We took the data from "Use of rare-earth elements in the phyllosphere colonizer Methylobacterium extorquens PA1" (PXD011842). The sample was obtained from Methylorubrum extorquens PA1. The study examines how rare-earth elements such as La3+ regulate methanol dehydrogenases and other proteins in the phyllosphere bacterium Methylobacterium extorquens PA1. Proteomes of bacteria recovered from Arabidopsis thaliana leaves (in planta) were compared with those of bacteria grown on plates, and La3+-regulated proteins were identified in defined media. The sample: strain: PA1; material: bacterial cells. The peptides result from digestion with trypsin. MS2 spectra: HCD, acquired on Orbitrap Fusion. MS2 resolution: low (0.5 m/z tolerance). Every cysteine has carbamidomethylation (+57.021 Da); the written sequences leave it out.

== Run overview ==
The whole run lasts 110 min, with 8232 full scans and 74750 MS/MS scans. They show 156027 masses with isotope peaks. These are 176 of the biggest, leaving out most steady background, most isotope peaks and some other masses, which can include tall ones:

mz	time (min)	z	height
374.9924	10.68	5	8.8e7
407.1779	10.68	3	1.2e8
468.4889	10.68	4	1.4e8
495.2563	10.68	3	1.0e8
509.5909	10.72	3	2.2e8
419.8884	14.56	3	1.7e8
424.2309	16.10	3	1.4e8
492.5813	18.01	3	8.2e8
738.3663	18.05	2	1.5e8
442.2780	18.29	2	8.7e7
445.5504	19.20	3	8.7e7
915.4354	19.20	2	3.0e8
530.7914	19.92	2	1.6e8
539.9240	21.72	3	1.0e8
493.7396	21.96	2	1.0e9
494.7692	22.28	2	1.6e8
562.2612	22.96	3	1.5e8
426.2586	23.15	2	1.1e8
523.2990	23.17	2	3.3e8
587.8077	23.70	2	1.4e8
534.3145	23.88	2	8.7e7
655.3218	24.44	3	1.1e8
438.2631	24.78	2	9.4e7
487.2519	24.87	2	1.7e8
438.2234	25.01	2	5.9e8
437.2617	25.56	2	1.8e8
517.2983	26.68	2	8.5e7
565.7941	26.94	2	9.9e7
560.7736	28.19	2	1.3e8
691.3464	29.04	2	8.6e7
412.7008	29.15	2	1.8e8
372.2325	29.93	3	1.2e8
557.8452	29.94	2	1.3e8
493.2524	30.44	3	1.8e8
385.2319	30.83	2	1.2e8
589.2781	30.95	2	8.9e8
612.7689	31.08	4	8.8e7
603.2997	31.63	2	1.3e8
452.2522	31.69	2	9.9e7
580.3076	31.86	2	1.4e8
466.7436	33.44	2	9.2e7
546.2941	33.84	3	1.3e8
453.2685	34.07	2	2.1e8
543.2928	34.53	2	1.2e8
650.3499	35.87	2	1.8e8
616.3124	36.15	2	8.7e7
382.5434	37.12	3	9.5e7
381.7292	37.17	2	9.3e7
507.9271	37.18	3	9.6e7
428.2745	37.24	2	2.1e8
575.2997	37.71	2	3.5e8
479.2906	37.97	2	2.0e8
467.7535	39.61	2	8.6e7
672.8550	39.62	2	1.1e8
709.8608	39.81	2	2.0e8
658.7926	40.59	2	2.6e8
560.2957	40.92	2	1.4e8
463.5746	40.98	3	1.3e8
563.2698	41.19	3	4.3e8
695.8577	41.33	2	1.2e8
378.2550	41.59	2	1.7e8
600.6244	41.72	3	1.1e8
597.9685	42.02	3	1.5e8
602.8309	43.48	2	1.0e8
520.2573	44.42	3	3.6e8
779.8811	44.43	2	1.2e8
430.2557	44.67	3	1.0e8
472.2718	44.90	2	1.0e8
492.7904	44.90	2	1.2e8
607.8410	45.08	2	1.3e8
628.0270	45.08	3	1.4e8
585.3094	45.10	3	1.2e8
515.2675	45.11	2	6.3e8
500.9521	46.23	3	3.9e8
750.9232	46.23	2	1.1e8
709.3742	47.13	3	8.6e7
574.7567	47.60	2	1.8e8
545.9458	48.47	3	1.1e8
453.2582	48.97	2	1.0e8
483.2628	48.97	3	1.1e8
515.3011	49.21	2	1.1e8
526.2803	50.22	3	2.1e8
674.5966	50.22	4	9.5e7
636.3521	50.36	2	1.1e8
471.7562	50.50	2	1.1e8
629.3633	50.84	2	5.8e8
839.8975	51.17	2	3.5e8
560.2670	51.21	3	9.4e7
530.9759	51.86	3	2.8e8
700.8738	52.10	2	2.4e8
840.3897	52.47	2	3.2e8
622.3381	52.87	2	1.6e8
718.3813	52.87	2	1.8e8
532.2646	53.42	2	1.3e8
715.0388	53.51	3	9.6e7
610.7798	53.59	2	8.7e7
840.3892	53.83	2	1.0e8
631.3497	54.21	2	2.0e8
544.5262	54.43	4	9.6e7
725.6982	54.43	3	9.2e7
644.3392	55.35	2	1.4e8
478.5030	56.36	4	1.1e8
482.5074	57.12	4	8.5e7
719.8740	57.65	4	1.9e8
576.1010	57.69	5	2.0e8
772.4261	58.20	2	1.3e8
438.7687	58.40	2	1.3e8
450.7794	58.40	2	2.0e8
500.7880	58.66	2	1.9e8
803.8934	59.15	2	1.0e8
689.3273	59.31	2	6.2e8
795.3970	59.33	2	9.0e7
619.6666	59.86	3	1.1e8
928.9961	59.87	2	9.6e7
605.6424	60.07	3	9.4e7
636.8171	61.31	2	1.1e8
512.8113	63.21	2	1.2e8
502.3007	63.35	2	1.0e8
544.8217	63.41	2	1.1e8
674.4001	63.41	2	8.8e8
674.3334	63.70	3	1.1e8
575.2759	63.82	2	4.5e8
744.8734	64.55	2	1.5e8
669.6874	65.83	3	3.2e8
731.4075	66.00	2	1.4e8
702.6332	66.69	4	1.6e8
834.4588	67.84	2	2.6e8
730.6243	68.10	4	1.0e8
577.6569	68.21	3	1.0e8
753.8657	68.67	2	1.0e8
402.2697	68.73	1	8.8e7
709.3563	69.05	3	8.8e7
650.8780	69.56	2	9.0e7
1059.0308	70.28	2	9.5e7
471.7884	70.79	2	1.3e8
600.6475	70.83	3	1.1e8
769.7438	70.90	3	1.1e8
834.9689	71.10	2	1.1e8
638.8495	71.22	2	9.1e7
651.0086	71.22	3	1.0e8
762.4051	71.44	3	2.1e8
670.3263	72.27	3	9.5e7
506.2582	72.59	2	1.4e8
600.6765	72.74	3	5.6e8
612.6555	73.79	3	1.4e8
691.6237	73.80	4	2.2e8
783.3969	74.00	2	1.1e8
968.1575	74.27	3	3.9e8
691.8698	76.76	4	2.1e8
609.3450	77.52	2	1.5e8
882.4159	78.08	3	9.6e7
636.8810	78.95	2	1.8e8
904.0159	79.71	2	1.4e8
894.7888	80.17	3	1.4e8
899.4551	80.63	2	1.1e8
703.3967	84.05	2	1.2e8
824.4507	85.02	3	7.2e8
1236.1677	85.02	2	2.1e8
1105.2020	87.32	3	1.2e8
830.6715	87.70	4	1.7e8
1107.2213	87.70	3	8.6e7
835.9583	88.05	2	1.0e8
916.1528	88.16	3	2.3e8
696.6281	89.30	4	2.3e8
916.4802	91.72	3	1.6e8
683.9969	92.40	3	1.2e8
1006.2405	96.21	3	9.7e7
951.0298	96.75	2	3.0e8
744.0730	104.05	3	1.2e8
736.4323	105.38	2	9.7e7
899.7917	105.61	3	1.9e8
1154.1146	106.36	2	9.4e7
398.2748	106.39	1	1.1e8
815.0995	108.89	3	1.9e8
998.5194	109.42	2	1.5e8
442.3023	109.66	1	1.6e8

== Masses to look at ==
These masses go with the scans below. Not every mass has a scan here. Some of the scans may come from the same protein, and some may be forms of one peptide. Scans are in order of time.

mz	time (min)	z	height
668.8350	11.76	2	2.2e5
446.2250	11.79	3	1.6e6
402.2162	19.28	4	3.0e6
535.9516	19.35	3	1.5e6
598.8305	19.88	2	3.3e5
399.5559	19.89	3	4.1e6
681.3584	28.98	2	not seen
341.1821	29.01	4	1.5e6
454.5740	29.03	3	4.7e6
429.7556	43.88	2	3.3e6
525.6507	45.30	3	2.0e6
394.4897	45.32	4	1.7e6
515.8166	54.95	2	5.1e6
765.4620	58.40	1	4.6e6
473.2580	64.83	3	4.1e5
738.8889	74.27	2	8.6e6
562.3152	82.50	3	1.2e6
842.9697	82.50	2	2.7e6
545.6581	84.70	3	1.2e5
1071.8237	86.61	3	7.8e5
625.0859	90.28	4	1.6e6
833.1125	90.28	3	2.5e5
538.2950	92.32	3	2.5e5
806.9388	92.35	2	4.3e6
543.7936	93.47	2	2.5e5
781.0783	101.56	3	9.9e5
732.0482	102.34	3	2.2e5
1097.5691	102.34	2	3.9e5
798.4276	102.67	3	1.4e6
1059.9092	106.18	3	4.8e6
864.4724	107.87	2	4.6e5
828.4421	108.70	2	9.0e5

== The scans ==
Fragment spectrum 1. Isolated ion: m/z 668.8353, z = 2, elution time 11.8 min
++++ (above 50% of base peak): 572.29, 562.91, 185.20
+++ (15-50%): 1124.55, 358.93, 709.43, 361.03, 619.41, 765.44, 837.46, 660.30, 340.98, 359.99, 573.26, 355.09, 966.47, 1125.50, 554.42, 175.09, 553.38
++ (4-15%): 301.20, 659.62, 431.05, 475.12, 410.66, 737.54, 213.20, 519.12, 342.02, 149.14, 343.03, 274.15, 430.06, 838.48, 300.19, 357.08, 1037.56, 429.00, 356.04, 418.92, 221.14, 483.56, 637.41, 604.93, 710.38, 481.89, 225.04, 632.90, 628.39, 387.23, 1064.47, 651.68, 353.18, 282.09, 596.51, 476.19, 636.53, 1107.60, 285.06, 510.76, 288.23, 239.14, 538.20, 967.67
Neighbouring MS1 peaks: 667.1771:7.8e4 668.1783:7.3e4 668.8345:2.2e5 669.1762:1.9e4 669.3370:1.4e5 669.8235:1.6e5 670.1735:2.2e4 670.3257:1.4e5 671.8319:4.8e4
Top hit: VISAEQHPNADR
Match probability: 99%
Peaks accounted for: y5 572.29, y10^2 562.91, a2 185.20, y10 1124.55, y6 709.43, y3 361.03, y11^2 619.41, b7 765.44, y7 837.46, y5 iso1 573.26, y8 966.47, y10 iso1 1125.50, y1 175.09, y4 475.12, b2 213.20, y7 iso1 838.48, b3 300.19, y9 1037.56, y6 iso1 710.38, b6 628.39, b4-H2O 353.18, b3-H2O 282.09, y4 iso1 476.19, y10-NH3 1107.60

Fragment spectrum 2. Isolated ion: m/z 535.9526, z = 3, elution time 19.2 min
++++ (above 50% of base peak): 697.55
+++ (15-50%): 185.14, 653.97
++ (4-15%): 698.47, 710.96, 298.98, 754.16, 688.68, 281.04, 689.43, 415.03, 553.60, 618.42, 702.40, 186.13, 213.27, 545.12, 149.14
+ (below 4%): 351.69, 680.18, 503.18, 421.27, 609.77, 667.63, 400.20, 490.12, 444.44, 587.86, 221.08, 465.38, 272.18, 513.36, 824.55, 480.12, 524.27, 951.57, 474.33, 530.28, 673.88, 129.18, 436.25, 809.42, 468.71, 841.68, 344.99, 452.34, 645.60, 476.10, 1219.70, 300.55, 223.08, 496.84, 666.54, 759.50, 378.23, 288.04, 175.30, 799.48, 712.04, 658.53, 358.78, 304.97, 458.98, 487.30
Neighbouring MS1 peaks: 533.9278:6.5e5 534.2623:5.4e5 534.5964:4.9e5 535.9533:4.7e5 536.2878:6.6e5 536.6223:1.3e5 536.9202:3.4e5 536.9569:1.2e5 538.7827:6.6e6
Relative to scan 1, this peptide measures about 269.18 Da heavier. The peaks in common include that scan's b2. Shifted by that mass, divided by the ion's charge: scan 1's y1 to 444.44 (y3 here), y10^2 to 697.55 (y12^2 here), y11^2 to 754.16 (y13^2 here).
Top hit: VISAEQHPNADRLR
Match probability: 99%
Peaks accounted for: y12^2 697.55, a2 185.14, y11^2 653.97, y13^2 754.16, y12-H2O^2 or y12-NH3^2 688.68, y10^2 618.42, b2 213.27, y13^3 503.18, y7^2 421.27, y8^2 490.12, y3 444.44, y12^3 465.38, a3 272.18, b10^2 524.27

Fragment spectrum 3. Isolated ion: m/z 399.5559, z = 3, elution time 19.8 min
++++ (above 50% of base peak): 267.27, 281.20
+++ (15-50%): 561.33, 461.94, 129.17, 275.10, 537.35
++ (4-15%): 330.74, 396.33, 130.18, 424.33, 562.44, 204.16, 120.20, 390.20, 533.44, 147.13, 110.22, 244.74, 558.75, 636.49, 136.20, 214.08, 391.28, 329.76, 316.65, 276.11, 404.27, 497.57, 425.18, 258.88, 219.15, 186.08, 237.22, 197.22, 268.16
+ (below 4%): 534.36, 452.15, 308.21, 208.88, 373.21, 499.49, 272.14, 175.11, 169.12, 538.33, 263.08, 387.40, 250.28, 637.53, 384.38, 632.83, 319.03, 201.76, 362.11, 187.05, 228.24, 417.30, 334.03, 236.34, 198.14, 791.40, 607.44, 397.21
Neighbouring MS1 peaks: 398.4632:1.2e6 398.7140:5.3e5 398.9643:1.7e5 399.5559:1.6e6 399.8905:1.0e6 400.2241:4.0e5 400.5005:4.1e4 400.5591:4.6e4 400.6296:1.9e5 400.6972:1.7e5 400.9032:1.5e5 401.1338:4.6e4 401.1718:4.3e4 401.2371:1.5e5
Top hit: GRPLHVFDAGK
Match probability: 99%
Peaks accounted for: b5^2 281.20, b5 561.33, b8^2 461.94, y1-H2O or y3-H2O^2 129.17, y3 275.10, y5 537.35, b6^2 330.74, a4 396.33, b4 424.33, b5 iso1 562.44, y2 204.16, Imm-F 120.20, y4 390.20, y1 147.13, Imm-H 110.22, y6 636.49, b2 214.08, b7^2 404.27, b4 iso1 425.18, y4-NH3 373.21, y5 iso1 538.33, y7^2 387.40, y6 iso1 637.53

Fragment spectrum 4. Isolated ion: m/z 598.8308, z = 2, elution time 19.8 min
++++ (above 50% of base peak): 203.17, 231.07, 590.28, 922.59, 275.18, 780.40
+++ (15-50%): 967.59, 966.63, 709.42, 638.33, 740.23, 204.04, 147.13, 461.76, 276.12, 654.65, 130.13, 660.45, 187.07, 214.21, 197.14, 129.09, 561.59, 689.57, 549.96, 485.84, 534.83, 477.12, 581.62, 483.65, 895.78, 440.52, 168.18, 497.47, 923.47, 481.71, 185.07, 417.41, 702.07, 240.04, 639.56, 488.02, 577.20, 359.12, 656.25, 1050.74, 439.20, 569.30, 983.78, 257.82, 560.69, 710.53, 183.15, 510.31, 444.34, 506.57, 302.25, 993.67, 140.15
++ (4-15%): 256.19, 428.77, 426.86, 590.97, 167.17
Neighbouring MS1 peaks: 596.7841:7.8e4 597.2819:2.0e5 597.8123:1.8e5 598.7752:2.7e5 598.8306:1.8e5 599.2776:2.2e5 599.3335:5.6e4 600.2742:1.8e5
The same neutral mass as scan 3, in a different charge state and at about the same time. The peaks in common include that scan's b2, b8^2, y1 and y3.
Top hit: GRPLHVFDAGK
Match probability: 99%
Peaks accounted for: p-H2O^2 590.28, b8 922.59, y3 275.18, y1 147.13, b8^2 461.76, y1-NH3 130.13, b6 660.45, b2 214.21, b2-NH3 197.14, b9^2 497.47, b8 iso1 923.47, b10 1050.74, b9 993.67

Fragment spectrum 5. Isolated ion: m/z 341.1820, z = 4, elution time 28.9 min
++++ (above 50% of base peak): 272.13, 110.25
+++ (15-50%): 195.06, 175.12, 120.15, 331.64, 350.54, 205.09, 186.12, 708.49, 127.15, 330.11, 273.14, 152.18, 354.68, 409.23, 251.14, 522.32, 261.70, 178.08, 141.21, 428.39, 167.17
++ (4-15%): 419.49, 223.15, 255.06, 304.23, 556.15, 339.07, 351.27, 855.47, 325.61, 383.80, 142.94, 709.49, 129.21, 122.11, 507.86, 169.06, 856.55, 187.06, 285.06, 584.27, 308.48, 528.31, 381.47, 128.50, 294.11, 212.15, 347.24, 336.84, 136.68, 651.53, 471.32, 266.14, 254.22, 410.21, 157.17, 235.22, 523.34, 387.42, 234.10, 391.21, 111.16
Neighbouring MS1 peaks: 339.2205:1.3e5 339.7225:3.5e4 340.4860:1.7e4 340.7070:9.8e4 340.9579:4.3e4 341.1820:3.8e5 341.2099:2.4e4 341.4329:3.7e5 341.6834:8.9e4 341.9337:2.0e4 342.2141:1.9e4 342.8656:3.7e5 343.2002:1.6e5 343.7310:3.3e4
Top hit: NVVGHFGELHPR
Match probability: 99%
Peaks accounted for: y2 272.13, Imm-H 110.25, y1 175.12, Imm-F 120.15, y8^3 331.64, y9^3 350.54, y3^2 205.09, a2 186.12, y6 708.49, y6^2 354.68, y3 409.23, y4 522.32, y4^2 261.70, y7^2 428.39, y7 855.47, y6 iso1 709.49, b7-H2O^2 347.24, p-H2O^4 336.84, y2^2 136.68, y5 651.53, y3 iso1 410.21, y4 iso1 523.34, y3-H2O 391.21

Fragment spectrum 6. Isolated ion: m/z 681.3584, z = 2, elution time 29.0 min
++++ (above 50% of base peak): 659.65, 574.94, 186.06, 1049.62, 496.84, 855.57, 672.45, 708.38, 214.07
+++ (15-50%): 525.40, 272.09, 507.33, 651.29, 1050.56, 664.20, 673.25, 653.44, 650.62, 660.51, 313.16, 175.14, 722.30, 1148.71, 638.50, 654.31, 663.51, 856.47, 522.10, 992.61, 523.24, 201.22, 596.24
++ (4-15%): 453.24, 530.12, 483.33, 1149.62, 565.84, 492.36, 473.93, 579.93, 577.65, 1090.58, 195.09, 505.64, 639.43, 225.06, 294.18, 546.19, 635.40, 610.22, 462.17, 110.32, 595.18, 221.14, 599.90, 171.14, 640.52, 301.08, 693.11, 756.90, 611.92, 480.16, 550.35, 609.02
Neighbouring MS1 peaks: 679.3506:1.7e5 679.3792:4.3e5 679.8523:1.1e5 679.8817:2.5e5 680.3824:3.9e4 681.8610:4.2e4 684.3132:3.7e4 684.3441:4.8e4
The same neutral mass as scan 5, in a different charge state and at about the same time. The peaks in common include that scan's y1, y2, y4, y5, y6 and y7.
Top hit: NVVGHFGELHPR
Match probability: 99%
Peaks accounted for: y10^2 574.94, a2 186.06, y9 1049.62, y8^2 496.84, y7 855.57, p-H2O^2 672.45, y6 708.38, b2 214.07, y9^2 525.40, y2 272.09, b5 507.33, y5 651.29, y9 iso1 1050.56, b3 313.16, y1 175.14, y10 1148.71, y7 iso1 856.47, y4 522.10, y8 992.61, y10 iso1 1149.62, b10 1090.58, Imm-H 110.32

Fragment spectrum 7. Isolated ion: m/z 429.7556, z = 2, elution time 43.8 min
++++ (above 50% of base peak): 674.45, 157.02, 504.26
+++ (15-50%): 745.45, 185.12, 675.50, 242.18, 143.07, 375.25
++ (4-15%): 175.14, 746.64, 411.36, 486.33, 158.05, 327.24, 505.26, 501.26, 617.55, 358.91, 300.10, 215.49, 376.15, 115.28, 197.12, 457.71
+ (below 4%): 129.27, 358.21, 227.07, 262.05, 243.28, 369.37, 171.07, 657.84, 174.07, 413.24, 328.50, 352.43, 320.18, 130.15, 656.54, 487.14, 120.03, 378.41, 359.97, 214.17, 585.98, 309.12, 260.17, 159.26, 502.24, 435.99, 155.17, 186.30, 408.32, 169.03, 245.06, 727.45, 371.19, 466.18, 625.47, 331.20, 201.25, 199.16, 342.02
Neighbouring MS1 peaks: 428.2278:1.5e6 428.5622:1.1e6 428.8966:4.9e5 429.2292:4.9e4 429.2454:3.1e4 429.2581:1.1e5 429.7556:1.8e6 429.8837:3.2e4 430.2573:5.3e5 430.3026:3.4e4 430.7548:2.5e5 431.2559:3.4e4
Top hit: LAGIELSR
Match probability: 99%
Peaks accounted for: y6 674.45, a2 or y1-H2O 157.02, y4 504.26, y7 745.45, b2 185.12, y6 iso1 675.50, b3 242.18, y3 375.25, y1 175.14, y7 iso1 746.64, y4-H2O 486.33, a4 327.24, y4 iso1 505.26, y3 iso1 376.15, y3-NH3 358.21, y4-H2O iso1 487.14, a3 214.17, y7-H2O 727.45

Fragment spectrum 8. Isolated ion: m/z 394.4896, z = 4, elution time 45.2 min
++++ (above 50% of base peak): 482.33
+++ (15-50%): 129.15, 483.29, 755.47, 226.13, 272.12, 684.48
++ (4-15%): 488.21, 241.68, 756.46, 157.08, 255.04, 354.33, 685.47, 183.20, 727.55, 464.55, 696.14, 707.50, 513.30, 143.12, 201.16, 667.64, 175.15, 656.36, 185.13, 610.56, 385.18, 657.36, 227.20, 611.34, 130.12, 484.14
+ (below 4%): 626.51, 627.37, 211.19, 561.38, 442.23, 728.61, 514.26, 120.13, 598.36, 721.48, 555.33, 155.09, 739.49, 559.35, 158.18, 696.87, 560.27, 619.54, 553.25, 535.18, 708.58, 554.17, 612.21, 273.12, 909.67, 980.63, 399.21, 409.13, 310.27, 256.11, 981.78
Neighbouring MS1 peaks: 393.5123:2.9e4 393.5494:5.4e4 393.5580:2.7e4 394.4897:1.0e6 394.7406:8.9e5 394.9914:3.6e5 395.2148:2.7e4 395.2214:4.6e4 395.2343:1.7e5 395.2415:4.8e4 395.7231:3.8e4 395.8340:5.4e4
Top hit: IAGLDRIEPKPLPR
Match probability: 99%
Peaks accounted for: y4 482.33, y2 272.12, y13^3 488.21, y4^2 241.68, y1-H2O or a2 157.08, y6^2 354.33, y6 707.50, y1 175.15, b2 185.13, y5 610.56, y3 385.18, b6 626.51, b7-H2O 721.48, b7 739.49, y6 iso1 708.58

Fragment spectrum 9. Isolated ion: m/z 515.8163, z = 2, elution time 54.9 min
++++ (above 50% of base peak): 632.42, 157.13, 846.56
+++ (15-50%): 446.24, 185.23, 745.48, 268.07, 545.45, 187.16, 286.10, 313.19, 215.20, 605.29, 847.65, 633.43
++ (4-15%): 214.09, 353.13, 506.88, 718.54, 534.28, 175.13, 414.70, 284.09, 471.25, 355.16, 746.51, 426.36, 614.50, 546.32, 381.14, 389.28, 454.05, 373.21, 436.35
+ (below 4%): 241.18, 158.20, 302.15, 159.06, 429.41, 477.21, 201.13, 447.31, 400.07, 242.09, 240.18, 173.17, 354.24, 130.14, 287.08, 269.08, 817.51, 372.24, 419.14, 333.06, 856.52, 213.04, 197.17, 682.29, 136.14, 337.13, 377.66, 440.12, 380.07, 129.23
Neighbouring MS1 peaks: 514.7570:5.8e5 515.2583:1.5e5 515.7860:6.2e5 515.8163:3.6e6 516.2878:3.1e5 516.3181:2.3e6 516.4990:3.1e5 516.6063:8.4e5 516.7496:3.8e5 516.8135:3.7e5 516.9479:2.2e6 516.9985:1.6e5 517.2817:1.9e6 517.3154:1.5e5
Top hit: AITLSVGTIR
Match probability: 99%
Peaks accounted for: y6 632.42, a2 157.13, y8 846.56, y4 446.24, b2 185.23, y7 745.48, b3-H2O 268.07, y5 545.45, b3 286.10, y8 iso1 847.65, y6 iso1 633.43, p-H2O^2 506.88, y1 175.13, y7 iso1 746.51, y5 iso1 546.32, y3 389.28, y4 iso1 447.31, y3-NH3 372.24, b9 856.52

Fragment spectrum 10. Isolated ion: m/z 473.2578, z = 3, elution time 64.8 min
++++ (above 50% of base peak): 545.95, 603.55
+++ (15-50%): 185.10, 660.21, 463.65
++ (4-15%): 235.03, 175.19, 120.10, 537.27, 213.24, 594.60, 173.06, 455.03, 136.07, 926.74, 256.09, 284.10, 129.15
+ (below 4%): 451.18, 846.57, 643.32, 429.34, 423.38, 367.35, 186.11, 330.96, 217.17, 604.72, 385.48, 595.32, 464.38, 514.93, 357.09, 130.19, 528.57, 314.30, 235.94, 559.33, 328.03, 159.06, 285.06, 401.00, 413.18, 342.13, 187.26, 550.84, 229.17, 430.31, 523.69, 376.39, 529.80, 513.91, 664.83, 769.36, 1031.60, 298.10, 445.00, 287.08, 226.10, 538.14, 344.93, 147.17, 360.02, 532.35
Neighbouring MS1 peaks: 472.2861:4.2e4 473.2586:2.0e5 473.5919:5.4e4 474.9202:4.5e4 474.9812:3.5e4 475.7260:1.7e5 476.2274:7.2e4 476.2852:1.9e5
Top hit: VIDFPWTEVRR
Match probability: 99%
Peaks accounted for: y8^2 545.95, y9^2 603.55, a2 185.10, y10^2 or y5 660.21, y7-H2O^2 or y7-NH3^2 463.65, y1 175.19, Imm-F 120.10, b2 213.24, y6 846.57, y4 559.33, Imm-W 159.06

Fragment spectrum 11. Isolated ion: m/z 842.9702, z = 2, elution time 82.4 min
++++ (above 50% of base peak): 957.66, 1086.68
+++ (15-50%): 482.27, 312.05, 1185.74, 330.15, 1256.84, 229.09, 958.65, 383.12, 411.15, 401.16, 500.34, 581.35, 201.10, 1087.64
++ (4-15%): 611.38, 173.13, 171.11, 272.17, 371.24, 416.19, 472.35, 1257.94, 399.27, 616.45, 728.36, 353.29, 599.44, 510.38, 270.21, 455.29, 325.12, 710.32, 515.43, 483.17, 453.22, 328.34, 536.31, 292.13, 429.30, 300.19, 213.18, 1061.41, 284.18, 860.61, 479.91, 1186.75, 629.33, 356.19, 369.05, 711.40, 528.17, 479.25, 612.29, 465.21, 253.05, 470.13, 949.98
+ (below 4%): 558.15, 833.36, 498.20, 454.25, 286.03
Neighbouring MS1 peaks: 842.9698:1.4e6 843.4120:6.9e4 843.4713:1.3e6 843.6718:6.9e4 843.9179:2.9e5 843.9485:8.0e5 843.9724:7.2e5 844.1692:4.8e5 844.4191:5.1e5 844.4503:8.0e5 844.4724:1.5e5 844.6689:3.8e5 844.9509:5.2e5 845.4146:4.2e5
Top hit: VETVAVEPMLTVLQR
Match probability: 99%
Peaks accounted for: y8 957.66, y9 1086.68, b5-H2O 482.27, b3-H2O 312.05, y10 1185.74, b3 330.15, y11 1256.84, b2 229.09, y8 iso1 958.65, b4-H2O 411.15, a4 401.16, b5 500.34, b6-H2O 581.35, a2 201.10, y9 iso1 1087.64, y3 416.19, a5 472.35, y11 iso1 1257.94, y3-NH3 399.27, y5 616.45, b7 728.36, b7-H2O 710.32, y4 515.43, b5-H2O iso1 483.17, b4 429.30, y7 860.61, y10 iso1 1186.75

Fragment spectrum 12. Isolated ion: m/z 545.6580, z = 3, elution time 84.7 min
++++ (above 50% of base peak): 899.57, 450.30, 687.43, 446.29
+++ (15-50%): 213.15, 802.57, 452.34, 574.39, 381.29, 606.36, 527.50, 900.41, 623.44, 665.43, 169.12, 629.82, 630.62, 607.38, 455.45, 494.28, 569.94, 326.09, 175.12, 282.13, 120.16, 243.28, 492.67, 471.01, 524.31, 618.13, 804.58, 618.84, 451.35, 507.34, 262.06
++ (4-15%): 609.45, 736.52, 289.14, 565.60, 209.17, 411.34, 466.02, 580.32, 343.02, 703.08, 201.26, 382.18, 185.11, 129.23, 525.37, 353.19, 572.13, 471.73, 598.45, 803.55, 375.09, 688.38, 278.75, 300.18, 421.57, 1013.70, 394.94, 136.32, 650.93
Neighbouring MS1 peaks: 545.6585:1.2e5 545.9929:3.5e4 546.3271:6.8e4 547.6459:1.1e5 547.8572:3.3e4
Top hit: (carb)-AKPALVLPDLQAISR
Match probability: 50%
Not ruled out: AK(carb)PALVLPDLQAISR (prob. 35%); something unlisted (prob. 15%)
Same sequence; the site is what is uncertain.
Peaks accounted for (first sequence): y8 899.57, y8^2 450.30, y6 687.43, y4 446.29, y7 802.57, y5 574.39, b6-NH3 606.36, y8 iso1 900.41, b6 623.44, y1 175.12, b2 243.28, b5 524.31, y2 262.06, b7 736.52, b4 411.34, y7 iso1 803.55, y6 iso1 688.38

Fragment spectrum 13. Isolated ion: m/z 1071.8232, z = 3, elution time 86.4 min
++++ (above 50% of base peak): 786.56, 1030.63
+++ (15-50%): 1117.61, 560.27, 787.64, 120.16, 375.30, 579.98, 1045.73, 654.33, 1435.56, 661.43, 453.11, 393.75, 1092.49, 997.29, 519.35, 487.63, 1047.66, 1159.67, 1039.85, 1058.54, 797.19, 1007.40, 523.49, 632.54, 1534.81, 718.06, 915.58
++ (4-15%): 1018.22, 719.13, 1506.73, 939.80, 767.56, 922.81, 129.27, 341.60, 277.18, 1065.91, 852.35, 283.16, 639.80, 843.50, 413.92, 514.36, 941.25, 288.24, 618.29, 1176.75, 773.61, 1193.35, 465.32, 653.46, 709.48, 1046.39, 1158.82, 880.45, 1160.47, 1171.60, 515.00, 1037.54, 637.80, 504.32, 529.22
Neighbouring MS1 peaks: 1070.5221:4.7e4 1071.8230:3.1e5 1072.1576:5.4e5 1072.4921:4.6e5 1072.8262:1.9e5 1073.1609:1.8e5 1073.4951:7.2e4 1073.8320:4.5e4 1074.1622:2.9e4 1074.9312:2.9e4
Top hit: NADRGFPDTALFEVGQCFASDEPEGQSLR
Match probability: 99%
Peaks accounted for: y7 786.56, y9 1030.63, y10 1117.61, y5 560.27, y7 iso1 787.64, Imm-F 120.16, y3 375.30, b11^2 579.98, b6 661.43, b20^2 1092.49, b10^2 523.49, b13^2 718.06, y8 915.58, b14^2 767.56, p-H2O^3 1065.91, b3-H2O 283.16, b5 514.36, y2 288.24, b12^2 653.46

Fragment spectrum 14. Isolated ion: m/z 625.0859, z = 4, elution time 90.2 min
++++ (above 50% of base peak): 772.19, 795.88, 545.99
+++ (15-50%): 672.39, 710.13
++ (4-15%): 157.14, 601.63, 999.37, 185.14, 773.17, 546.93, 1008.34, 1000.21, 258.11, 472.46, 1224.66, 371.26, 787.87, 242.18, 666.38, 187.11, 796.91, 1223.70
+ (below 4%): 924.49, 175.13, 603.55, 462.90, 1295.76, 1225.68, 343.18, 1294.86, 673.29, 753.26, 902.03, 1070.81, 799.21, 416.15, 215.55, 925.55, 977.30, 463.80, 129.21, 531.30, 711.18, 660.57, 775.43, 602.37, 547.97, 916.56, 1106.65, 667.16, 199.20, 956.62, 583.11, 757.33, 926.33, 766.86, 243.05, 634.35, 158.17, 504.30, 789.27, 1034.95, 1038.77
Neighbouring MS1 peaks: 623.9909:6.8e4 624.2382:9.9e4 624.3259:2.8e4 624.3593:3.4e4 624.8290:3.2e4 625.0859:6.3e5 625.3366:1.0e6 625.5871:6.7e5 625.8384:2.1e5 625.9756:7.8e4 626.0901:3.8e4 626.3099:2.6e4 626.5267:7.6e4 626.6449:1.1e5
Top hit: IAGEIPDLDRVIDFPWTEVRR
Match probability: 99%
Peaks accounted for: y19^3 772.19, y20^3 795.88, y8^2 545.99, y16^3 672.39, a2 or y1-H2O 157.14, y14^3 601.63, y16-NH3^2 999.37, b2 185.14, y7^2 472.46, b4 371.26, b3 242.18, b9 924.49, y1 175.13, a4 343.18

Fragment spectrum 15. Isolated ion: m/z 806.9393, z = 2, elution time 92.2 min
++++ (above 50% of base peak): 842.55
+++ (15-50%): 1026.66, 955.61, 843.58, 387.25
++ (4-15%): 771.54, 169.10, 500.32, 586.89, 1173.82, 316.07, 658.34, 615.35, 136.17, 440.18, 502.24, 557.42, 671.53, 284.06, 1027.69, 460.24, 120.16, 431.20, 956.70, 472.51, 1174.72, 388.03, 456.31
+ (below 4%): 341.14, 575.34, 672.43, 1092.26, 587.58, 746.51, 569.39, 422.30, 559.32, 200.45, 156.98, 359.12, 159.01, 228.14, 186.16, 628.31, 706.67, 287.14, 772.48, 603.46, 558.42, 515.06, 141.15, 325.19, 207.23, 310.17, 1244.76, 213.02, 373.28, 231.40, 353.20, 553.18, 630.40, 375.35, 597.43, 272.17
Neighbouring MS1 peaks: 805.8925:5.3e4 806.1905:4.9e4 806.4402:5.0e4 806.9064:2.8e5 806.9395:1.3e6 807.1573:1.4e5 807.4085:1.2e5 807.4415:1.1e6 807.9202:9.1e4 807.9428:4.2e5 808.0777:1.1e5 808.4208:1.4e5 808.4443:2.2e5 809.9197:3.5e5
Top hit: GVDPAFALPGLDLATR
Match probability: 99%
Peaks accounted for: y8 842.55, y10 1026.66, y9 955.61, y8 iso1 843.58, b8 771.54, y11 1173.82, b7 658.34, b5 440.18, y5-H2O 557.42, y10 iso1 1027.69, y4 460.24, Imm-F 120.16, y9 iso1 956.70, y11 iso1 1174.72, a4 341.14, y5 575.34, b6-H2O 569.39, b5-H2O 422.30, a6 559.32, b8 iso1 772.48, y12 1244.76, a7 630.40, b3 272.17

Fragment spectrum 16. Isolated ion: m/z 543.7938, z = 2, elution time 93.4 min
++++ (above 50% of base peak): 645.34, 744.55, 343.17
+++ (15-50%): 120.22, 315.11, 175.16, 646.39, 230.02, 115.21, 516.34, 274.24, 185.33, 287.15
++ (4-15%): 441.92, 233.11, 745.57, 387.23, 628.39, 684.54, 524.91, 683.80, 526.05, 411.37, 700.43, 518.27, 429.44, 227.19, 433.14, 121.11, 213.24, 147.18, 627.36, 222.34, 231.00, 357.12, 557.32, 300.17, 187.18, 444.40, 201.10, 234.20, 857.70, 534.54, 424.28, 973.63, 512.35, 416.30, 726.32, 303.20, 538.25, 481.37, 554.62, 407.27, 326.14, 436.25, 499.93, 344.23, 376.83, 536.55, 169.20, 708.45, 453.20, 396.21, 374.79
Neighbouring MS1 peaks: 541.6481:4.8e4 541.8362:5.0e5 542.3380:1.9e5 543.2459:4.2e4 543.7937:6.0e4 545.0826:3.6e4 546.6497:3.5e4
Top hit: (carb)-ADLVEEIVR
Match probability: 90%
Peaks accounted for: y5 645.34, y6 744.55, b3 343.17, a3 315.11, y1 175.16, y5 iso1 646.39, b2 230.02, b1 115.21, y4 516.34, y2 274.24, y6 iso1 745.57, y3 387.23, y5-NH3 628.39, b6 700.43, y7^2 429.44, y5-H2O 627.36, b4-H2O 424.28

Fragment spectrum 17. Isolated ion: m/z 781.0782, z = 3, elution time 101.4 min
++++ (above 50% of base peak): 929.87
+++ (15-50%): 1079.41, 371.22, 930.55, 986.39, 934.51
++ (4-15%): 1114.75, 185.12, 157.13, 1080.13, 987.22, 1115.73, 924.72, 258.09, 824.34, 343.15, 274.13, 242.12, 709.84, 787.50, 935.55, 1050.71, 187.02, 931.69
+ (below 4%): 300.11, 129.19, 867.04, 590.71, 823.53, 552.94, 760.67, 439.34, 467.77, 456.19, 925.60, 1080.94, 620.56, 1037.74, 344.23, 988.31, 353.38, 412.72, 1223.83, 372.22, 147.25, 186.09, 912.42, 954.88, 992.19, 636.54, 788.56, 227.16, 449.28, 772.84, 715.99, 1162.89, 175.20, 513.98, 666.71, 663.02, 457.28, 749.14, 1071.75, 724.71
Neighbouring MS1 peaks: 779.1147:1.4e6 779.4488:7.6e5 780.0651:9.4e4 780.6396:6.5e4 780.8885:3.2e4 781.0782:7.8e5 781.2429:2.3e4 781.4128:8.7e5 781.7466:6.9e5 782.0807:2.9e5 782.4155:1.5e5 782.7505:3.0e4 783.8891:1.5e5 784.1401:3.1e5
Against scan 14, the neutral mass is about 156.10 Da lighter. Recurring here: scan 14's b2, b3, b4 and b9.
Top hit: IAGEIPDLDRVIDFPWTEVR
Match probability: 99%
Peaks accounted for: y15^2 929.87, y18^2 1079.41, b4 371.22, y16^2 986.39, y7 934.51, y19^2 1114.75, b2 185.12, a2 or y1-H2O 157.13, b9 924.72, y2 274.13, b3 242.12, y6 787.50, y7 iso1 935.55, y17^2 1050.71, y13^2 823.53, b9 iso1 925.60, b4 iso1 372.22, y6 iso1 788.56

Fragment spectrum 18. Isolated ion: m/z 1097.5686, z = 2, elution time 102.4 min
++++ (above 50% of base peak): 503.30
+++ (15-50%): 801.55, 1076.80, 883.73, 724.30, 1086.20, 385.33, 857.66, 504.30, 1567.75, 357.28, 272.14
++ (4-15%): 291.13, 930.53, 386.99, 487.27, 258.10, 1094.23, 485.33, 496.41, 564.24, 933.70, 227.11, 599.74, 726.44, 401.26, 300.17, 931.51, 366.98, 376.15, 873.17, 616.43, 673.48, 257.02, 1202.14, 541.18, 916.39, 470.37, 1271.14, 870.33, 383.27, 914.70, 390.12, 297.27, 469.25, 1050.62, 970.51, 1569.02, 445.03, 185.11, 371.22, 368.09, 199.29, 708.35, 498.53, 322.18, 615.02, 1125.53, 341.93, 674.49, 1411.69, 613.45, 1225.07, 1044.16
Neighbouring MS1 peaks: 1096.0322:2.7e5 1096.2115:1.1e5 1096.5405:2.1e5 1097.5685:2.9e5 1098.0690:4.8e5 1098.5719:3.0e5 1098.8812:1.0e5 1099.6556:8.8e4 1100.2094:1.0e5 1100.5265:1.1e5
Top hit: LITGIEVFDLYEGAGIPDGSK
Match probability: 99%
Peaks accounted for: y5 503.30, y9 801.55, b4 385.33, y5 iso1 504.30, y15 1567.75, a4 357.28, y3 291.13, y10 930.53, y5-H2O 485.33, b2 227.11, b7 726.44, a3 300.17, y6 616.43, y7 673.48, a5 470.37, b9-H2O 970.51, a2 199.29, b7-H2O 708.35, b5 498.53

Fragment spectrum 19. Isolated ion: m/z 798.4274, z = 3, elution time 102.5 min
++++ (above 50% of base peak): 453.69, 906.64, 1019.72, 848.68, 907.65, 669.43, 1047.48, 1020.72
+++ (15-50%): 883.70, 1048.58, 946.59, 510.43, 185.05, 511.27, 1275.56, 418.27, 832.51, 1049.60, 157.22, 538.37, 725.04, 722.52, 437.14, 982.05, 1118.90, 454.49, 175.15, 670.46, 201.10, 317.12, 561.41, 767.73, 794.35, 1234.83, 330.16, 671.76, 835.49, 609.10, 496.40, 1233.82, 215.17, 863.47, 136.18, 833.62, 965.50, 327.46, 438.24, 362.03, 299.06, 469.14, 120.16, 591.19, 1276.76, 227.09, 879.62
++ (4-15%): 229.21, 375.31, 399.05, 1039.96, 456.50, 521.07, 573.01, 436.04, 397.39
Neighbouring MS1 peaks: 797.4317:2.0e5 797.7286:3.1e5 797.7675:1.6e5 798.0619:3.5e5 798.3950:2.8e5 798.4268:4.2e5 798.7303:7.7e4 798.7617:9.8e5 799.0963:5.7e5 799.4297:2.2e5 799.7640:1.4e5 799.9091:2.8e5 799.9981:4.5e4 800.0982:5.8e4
Top hit: AIGLRPINALVDITNYMTFDR
Match probability: 99%
Peaks accounted for: b9 906.64, b10 1019.72, b9 iso1 907.65, y5 669.43, y8 1047.48, b10 iso1 1020.72, y7 946.59, b10^2 510.43, b2 185.05, y10 1275.56, b8^2 418.27, y6 832.51, a2 or y1-H2O 157.22, y4 538.37, y3 437.14, b11 1118.90, y1 175.15, y5 iso1 670.46, b8 835.49, b12 1233.82, b16^2 863.47, Imm-Y 136.18, y6 iso1 833.62, Imm-F 120.16

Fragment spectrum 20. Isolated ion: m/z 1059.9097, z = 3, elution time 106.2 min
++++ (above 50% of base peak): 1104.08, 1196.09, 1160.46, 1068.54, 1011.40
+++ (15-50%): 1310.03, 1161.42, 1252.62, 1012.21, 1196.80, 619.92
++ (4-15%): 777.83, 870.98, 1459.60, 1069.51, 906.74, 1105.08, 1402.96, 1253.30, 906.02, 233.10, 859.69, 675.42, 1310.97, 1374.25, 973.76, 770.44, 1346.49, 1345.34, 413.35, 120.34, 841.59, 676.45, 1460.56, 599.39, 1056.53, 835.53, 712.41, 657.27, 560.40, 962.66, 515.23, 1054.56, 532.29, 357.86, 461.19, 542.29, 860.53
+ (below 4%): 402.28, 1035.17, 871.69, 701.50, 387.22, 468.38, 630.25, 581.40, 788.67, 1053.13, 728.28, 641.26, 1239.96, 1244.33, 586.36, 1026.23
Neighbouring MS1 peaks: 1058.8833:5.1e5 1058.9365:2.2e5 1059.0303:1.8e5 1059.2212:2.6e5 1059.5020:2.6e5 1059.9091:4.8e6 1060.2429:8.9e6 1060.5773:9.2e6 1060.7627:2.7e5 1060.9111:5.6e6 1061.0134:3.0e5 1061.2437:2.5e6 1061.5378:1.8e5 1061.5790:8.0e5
Top hit: LFGGGGADLALANPIAADLSDMRPSLVPGLLR
Match probability: 90%
Peaks accounted for: y21^2 1104.08, y23^2 1196.09, y22^2 1160.46, y20^2 1068.54, y19^2 1011.40, y25^2 1310.03, y24^2 1252.62, y11^2 619.92, y14^2 777.83, y30^2 1459.60, y17^2 906.02, a2 233.10, b8 675.42, b9-H2O 770.44, y26^2 1345.34, b8-H2O 657.27, b7 560.40, y18^2 962.66, a7 532.29, b7-H2O 542.29

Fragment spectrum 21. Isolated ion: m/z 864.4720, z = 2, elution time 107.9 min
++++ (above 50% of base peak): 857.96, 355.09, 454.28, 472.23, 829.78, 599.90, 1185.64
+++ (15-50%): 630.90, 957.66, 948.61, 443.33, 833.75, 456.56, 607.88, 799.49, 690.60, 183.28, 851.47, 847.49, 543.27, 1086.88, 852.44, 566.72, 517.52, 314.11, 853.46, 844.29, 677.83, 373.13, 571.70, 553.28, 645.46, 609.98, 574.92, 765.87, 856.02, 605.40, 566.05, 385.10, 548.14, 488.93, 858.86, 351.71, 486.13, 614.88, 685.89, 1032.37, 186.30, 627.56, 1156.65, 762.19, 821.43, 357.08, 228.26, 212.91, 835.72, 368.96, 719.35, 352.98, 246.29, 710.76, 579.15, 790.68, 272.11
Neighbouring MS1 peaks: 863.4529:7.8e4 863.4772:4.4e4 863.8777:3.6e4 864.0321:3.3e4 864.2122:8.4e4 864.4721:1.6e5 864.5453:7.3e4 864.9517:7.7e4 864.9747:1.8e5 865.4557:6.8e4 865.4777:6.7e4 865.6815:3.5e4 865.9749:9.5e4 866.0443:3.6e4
Top hit: (carb)-VETVAVEPMLTVLQR
Match probability: 40%
Not ruled out: something unlisted (prob. 60%)
Peaks accounted for: b3-H2O 355.09, b4-H2O 454.28, b4 472.23, y10 1185.64, y8 957.66, b5 543.27, b3 373.13, b2 272.11

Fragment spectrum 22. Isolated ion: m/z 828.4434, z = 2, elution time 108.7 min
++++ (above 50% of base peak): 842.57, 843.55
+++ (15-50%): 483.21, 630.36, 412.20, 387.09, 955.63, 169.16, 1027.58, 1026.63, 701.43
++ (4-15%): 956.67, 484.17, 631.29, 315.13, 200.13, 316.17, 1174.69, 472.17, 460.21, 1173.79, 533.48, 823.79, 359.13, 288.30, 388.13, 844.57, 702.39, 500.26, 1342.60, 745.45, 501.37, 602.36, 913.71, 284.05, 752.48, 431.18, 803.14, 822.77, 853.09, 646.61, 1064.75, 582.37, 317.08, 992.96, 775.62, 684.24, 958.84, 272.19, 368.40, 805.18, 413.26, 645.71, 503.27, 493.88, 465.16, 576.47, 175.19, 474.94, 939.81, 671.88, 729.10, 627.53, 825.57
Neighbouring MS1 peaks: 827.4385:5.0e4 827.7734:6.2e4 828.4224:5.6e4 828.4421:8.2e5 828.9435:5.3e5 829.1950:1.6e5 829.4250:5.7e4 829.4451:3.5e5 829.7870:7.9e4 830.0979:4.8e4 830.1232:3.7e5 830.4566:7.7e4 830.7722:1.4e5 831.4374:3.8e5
Compared with scan 15, this peptide measures about 43.01 Da heavier. The peaks in common include scan 15's y4, y8, y9, y10 and y11. Shifted by that mass: scan 15's b3 to 315.13, b5 to 483.21, b7 to 701.43.
Top hit: (carb)-GVDPAFALPGLDLATR
Match probability: 90%
Peaks accounted for: y8 842.57, y8 iso1 843.55, b5 483.21, b6 630.36, b4 412.20, y9 955.63, y10 1026.63, b7 701.43, y9 iso1 956.67, b6 iso1 631.29, b3 315.13, b2 200.13, y4 460.21, y11 1173.79, b7 iso1 702.39, y7 745.45, a6 602.36, b4 iso1 413.26, b5-H2O 465.16, y1 175.19, y14^2 729.10, y8-NH3 825.57

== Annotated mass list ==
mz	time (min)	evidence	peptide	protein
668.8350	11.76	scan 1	VISAEQHPNADR	pheT
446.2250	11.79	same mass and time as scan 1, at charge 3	VISAEQHPNADR	pheT
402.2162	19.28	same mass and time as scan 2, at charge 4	VISAEQHPNADRLR	pheT
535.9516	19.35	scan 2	VISAEQHPNADRLR	pheT
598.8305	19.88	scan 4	GRPLHVFDAGK	a variant or close relative of pheT
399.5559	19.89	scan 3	GRPLHVFDAGK	a variant or close relative of pheT
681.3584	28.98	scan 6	NVVGHFGELHPR	pheT
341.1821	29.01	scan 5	NVVGHFGELHPR	pheT
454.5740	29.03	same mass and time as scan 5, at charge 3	NVVGHFGELHPR	pheT
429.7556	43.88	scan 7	LAGIELSR	pheT
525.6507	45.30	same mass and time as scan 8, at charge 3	IAGLDRIEPKPLPR	pheT
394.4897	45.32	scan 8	IAGLDRIEPKPLPR	pheT
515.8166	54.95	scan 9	AITLSVGTIR	pheT
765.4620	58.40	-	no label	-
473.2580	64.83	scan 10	VIDFPWTEVRR	pheT
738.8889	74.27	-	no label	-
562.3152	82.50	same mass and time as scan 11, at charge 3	VETVAVEPMLTVLQR	pheT
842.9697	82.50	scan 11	VETVAVEPMLTVLQR	pheT
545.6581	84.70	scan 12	(carb)-AKPALVLPDLQAISR (site uncertain)	pheT
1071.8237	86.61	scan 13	NADRGFPDTALFEVGQCFASDEPEGQSLR	pheT
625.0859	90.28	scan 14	IAGEIPDLDRVIDFPWTEVRR	pheT
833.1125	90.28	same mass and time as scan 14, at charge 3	IAGEIPDLDRVIDFPWTEVRR	pheT
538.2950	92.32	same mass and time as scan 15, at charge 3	GVDPAFALPGLDLATR	a variant or close relative of pheT
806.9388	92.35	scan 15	GVDPAFALPGLDLATR	a variant or close relative of pheT
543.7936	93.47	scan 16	(carb)-ADLVEEIVR	pheT
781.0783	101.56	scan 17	IAGEIPDLDRVIDFPWTEVR	pheT
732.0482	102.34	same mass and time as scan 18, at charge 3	LITGIEVFDLYEGAGIPDGSK	pheT
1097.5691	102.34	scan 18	LITGIEVFDLYEGAGIPDGSK	pheT
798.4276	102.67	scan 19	AIGLRPINALVDITNYMTFDR	pheT
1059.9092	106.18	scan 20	LFGGGGADLALANPIAADLSDMRPSLVPGLLR	pheT
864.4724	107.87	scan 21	(carb)-VETVAVEPMLTVLQR (only a guess)	pheT, if the peptide is right
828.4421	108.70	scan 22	(carb)-GVDPAFALPGLDLATR	a variant or close relative of pheT

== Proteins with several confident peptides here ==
- Scans 1, 2, 3, 4, 5, 6, 7, 8, 9, 10, 11, 12, 13, 14, 15, 16, 17, 18, 19, 20 and 22: 18 peptides of Phenylalanine--tRNA ligase beta subunit (pheT, A0AAX3WMI9, Methylorubrum extorquens) or of its close relatives. Scan 21 may belong here too.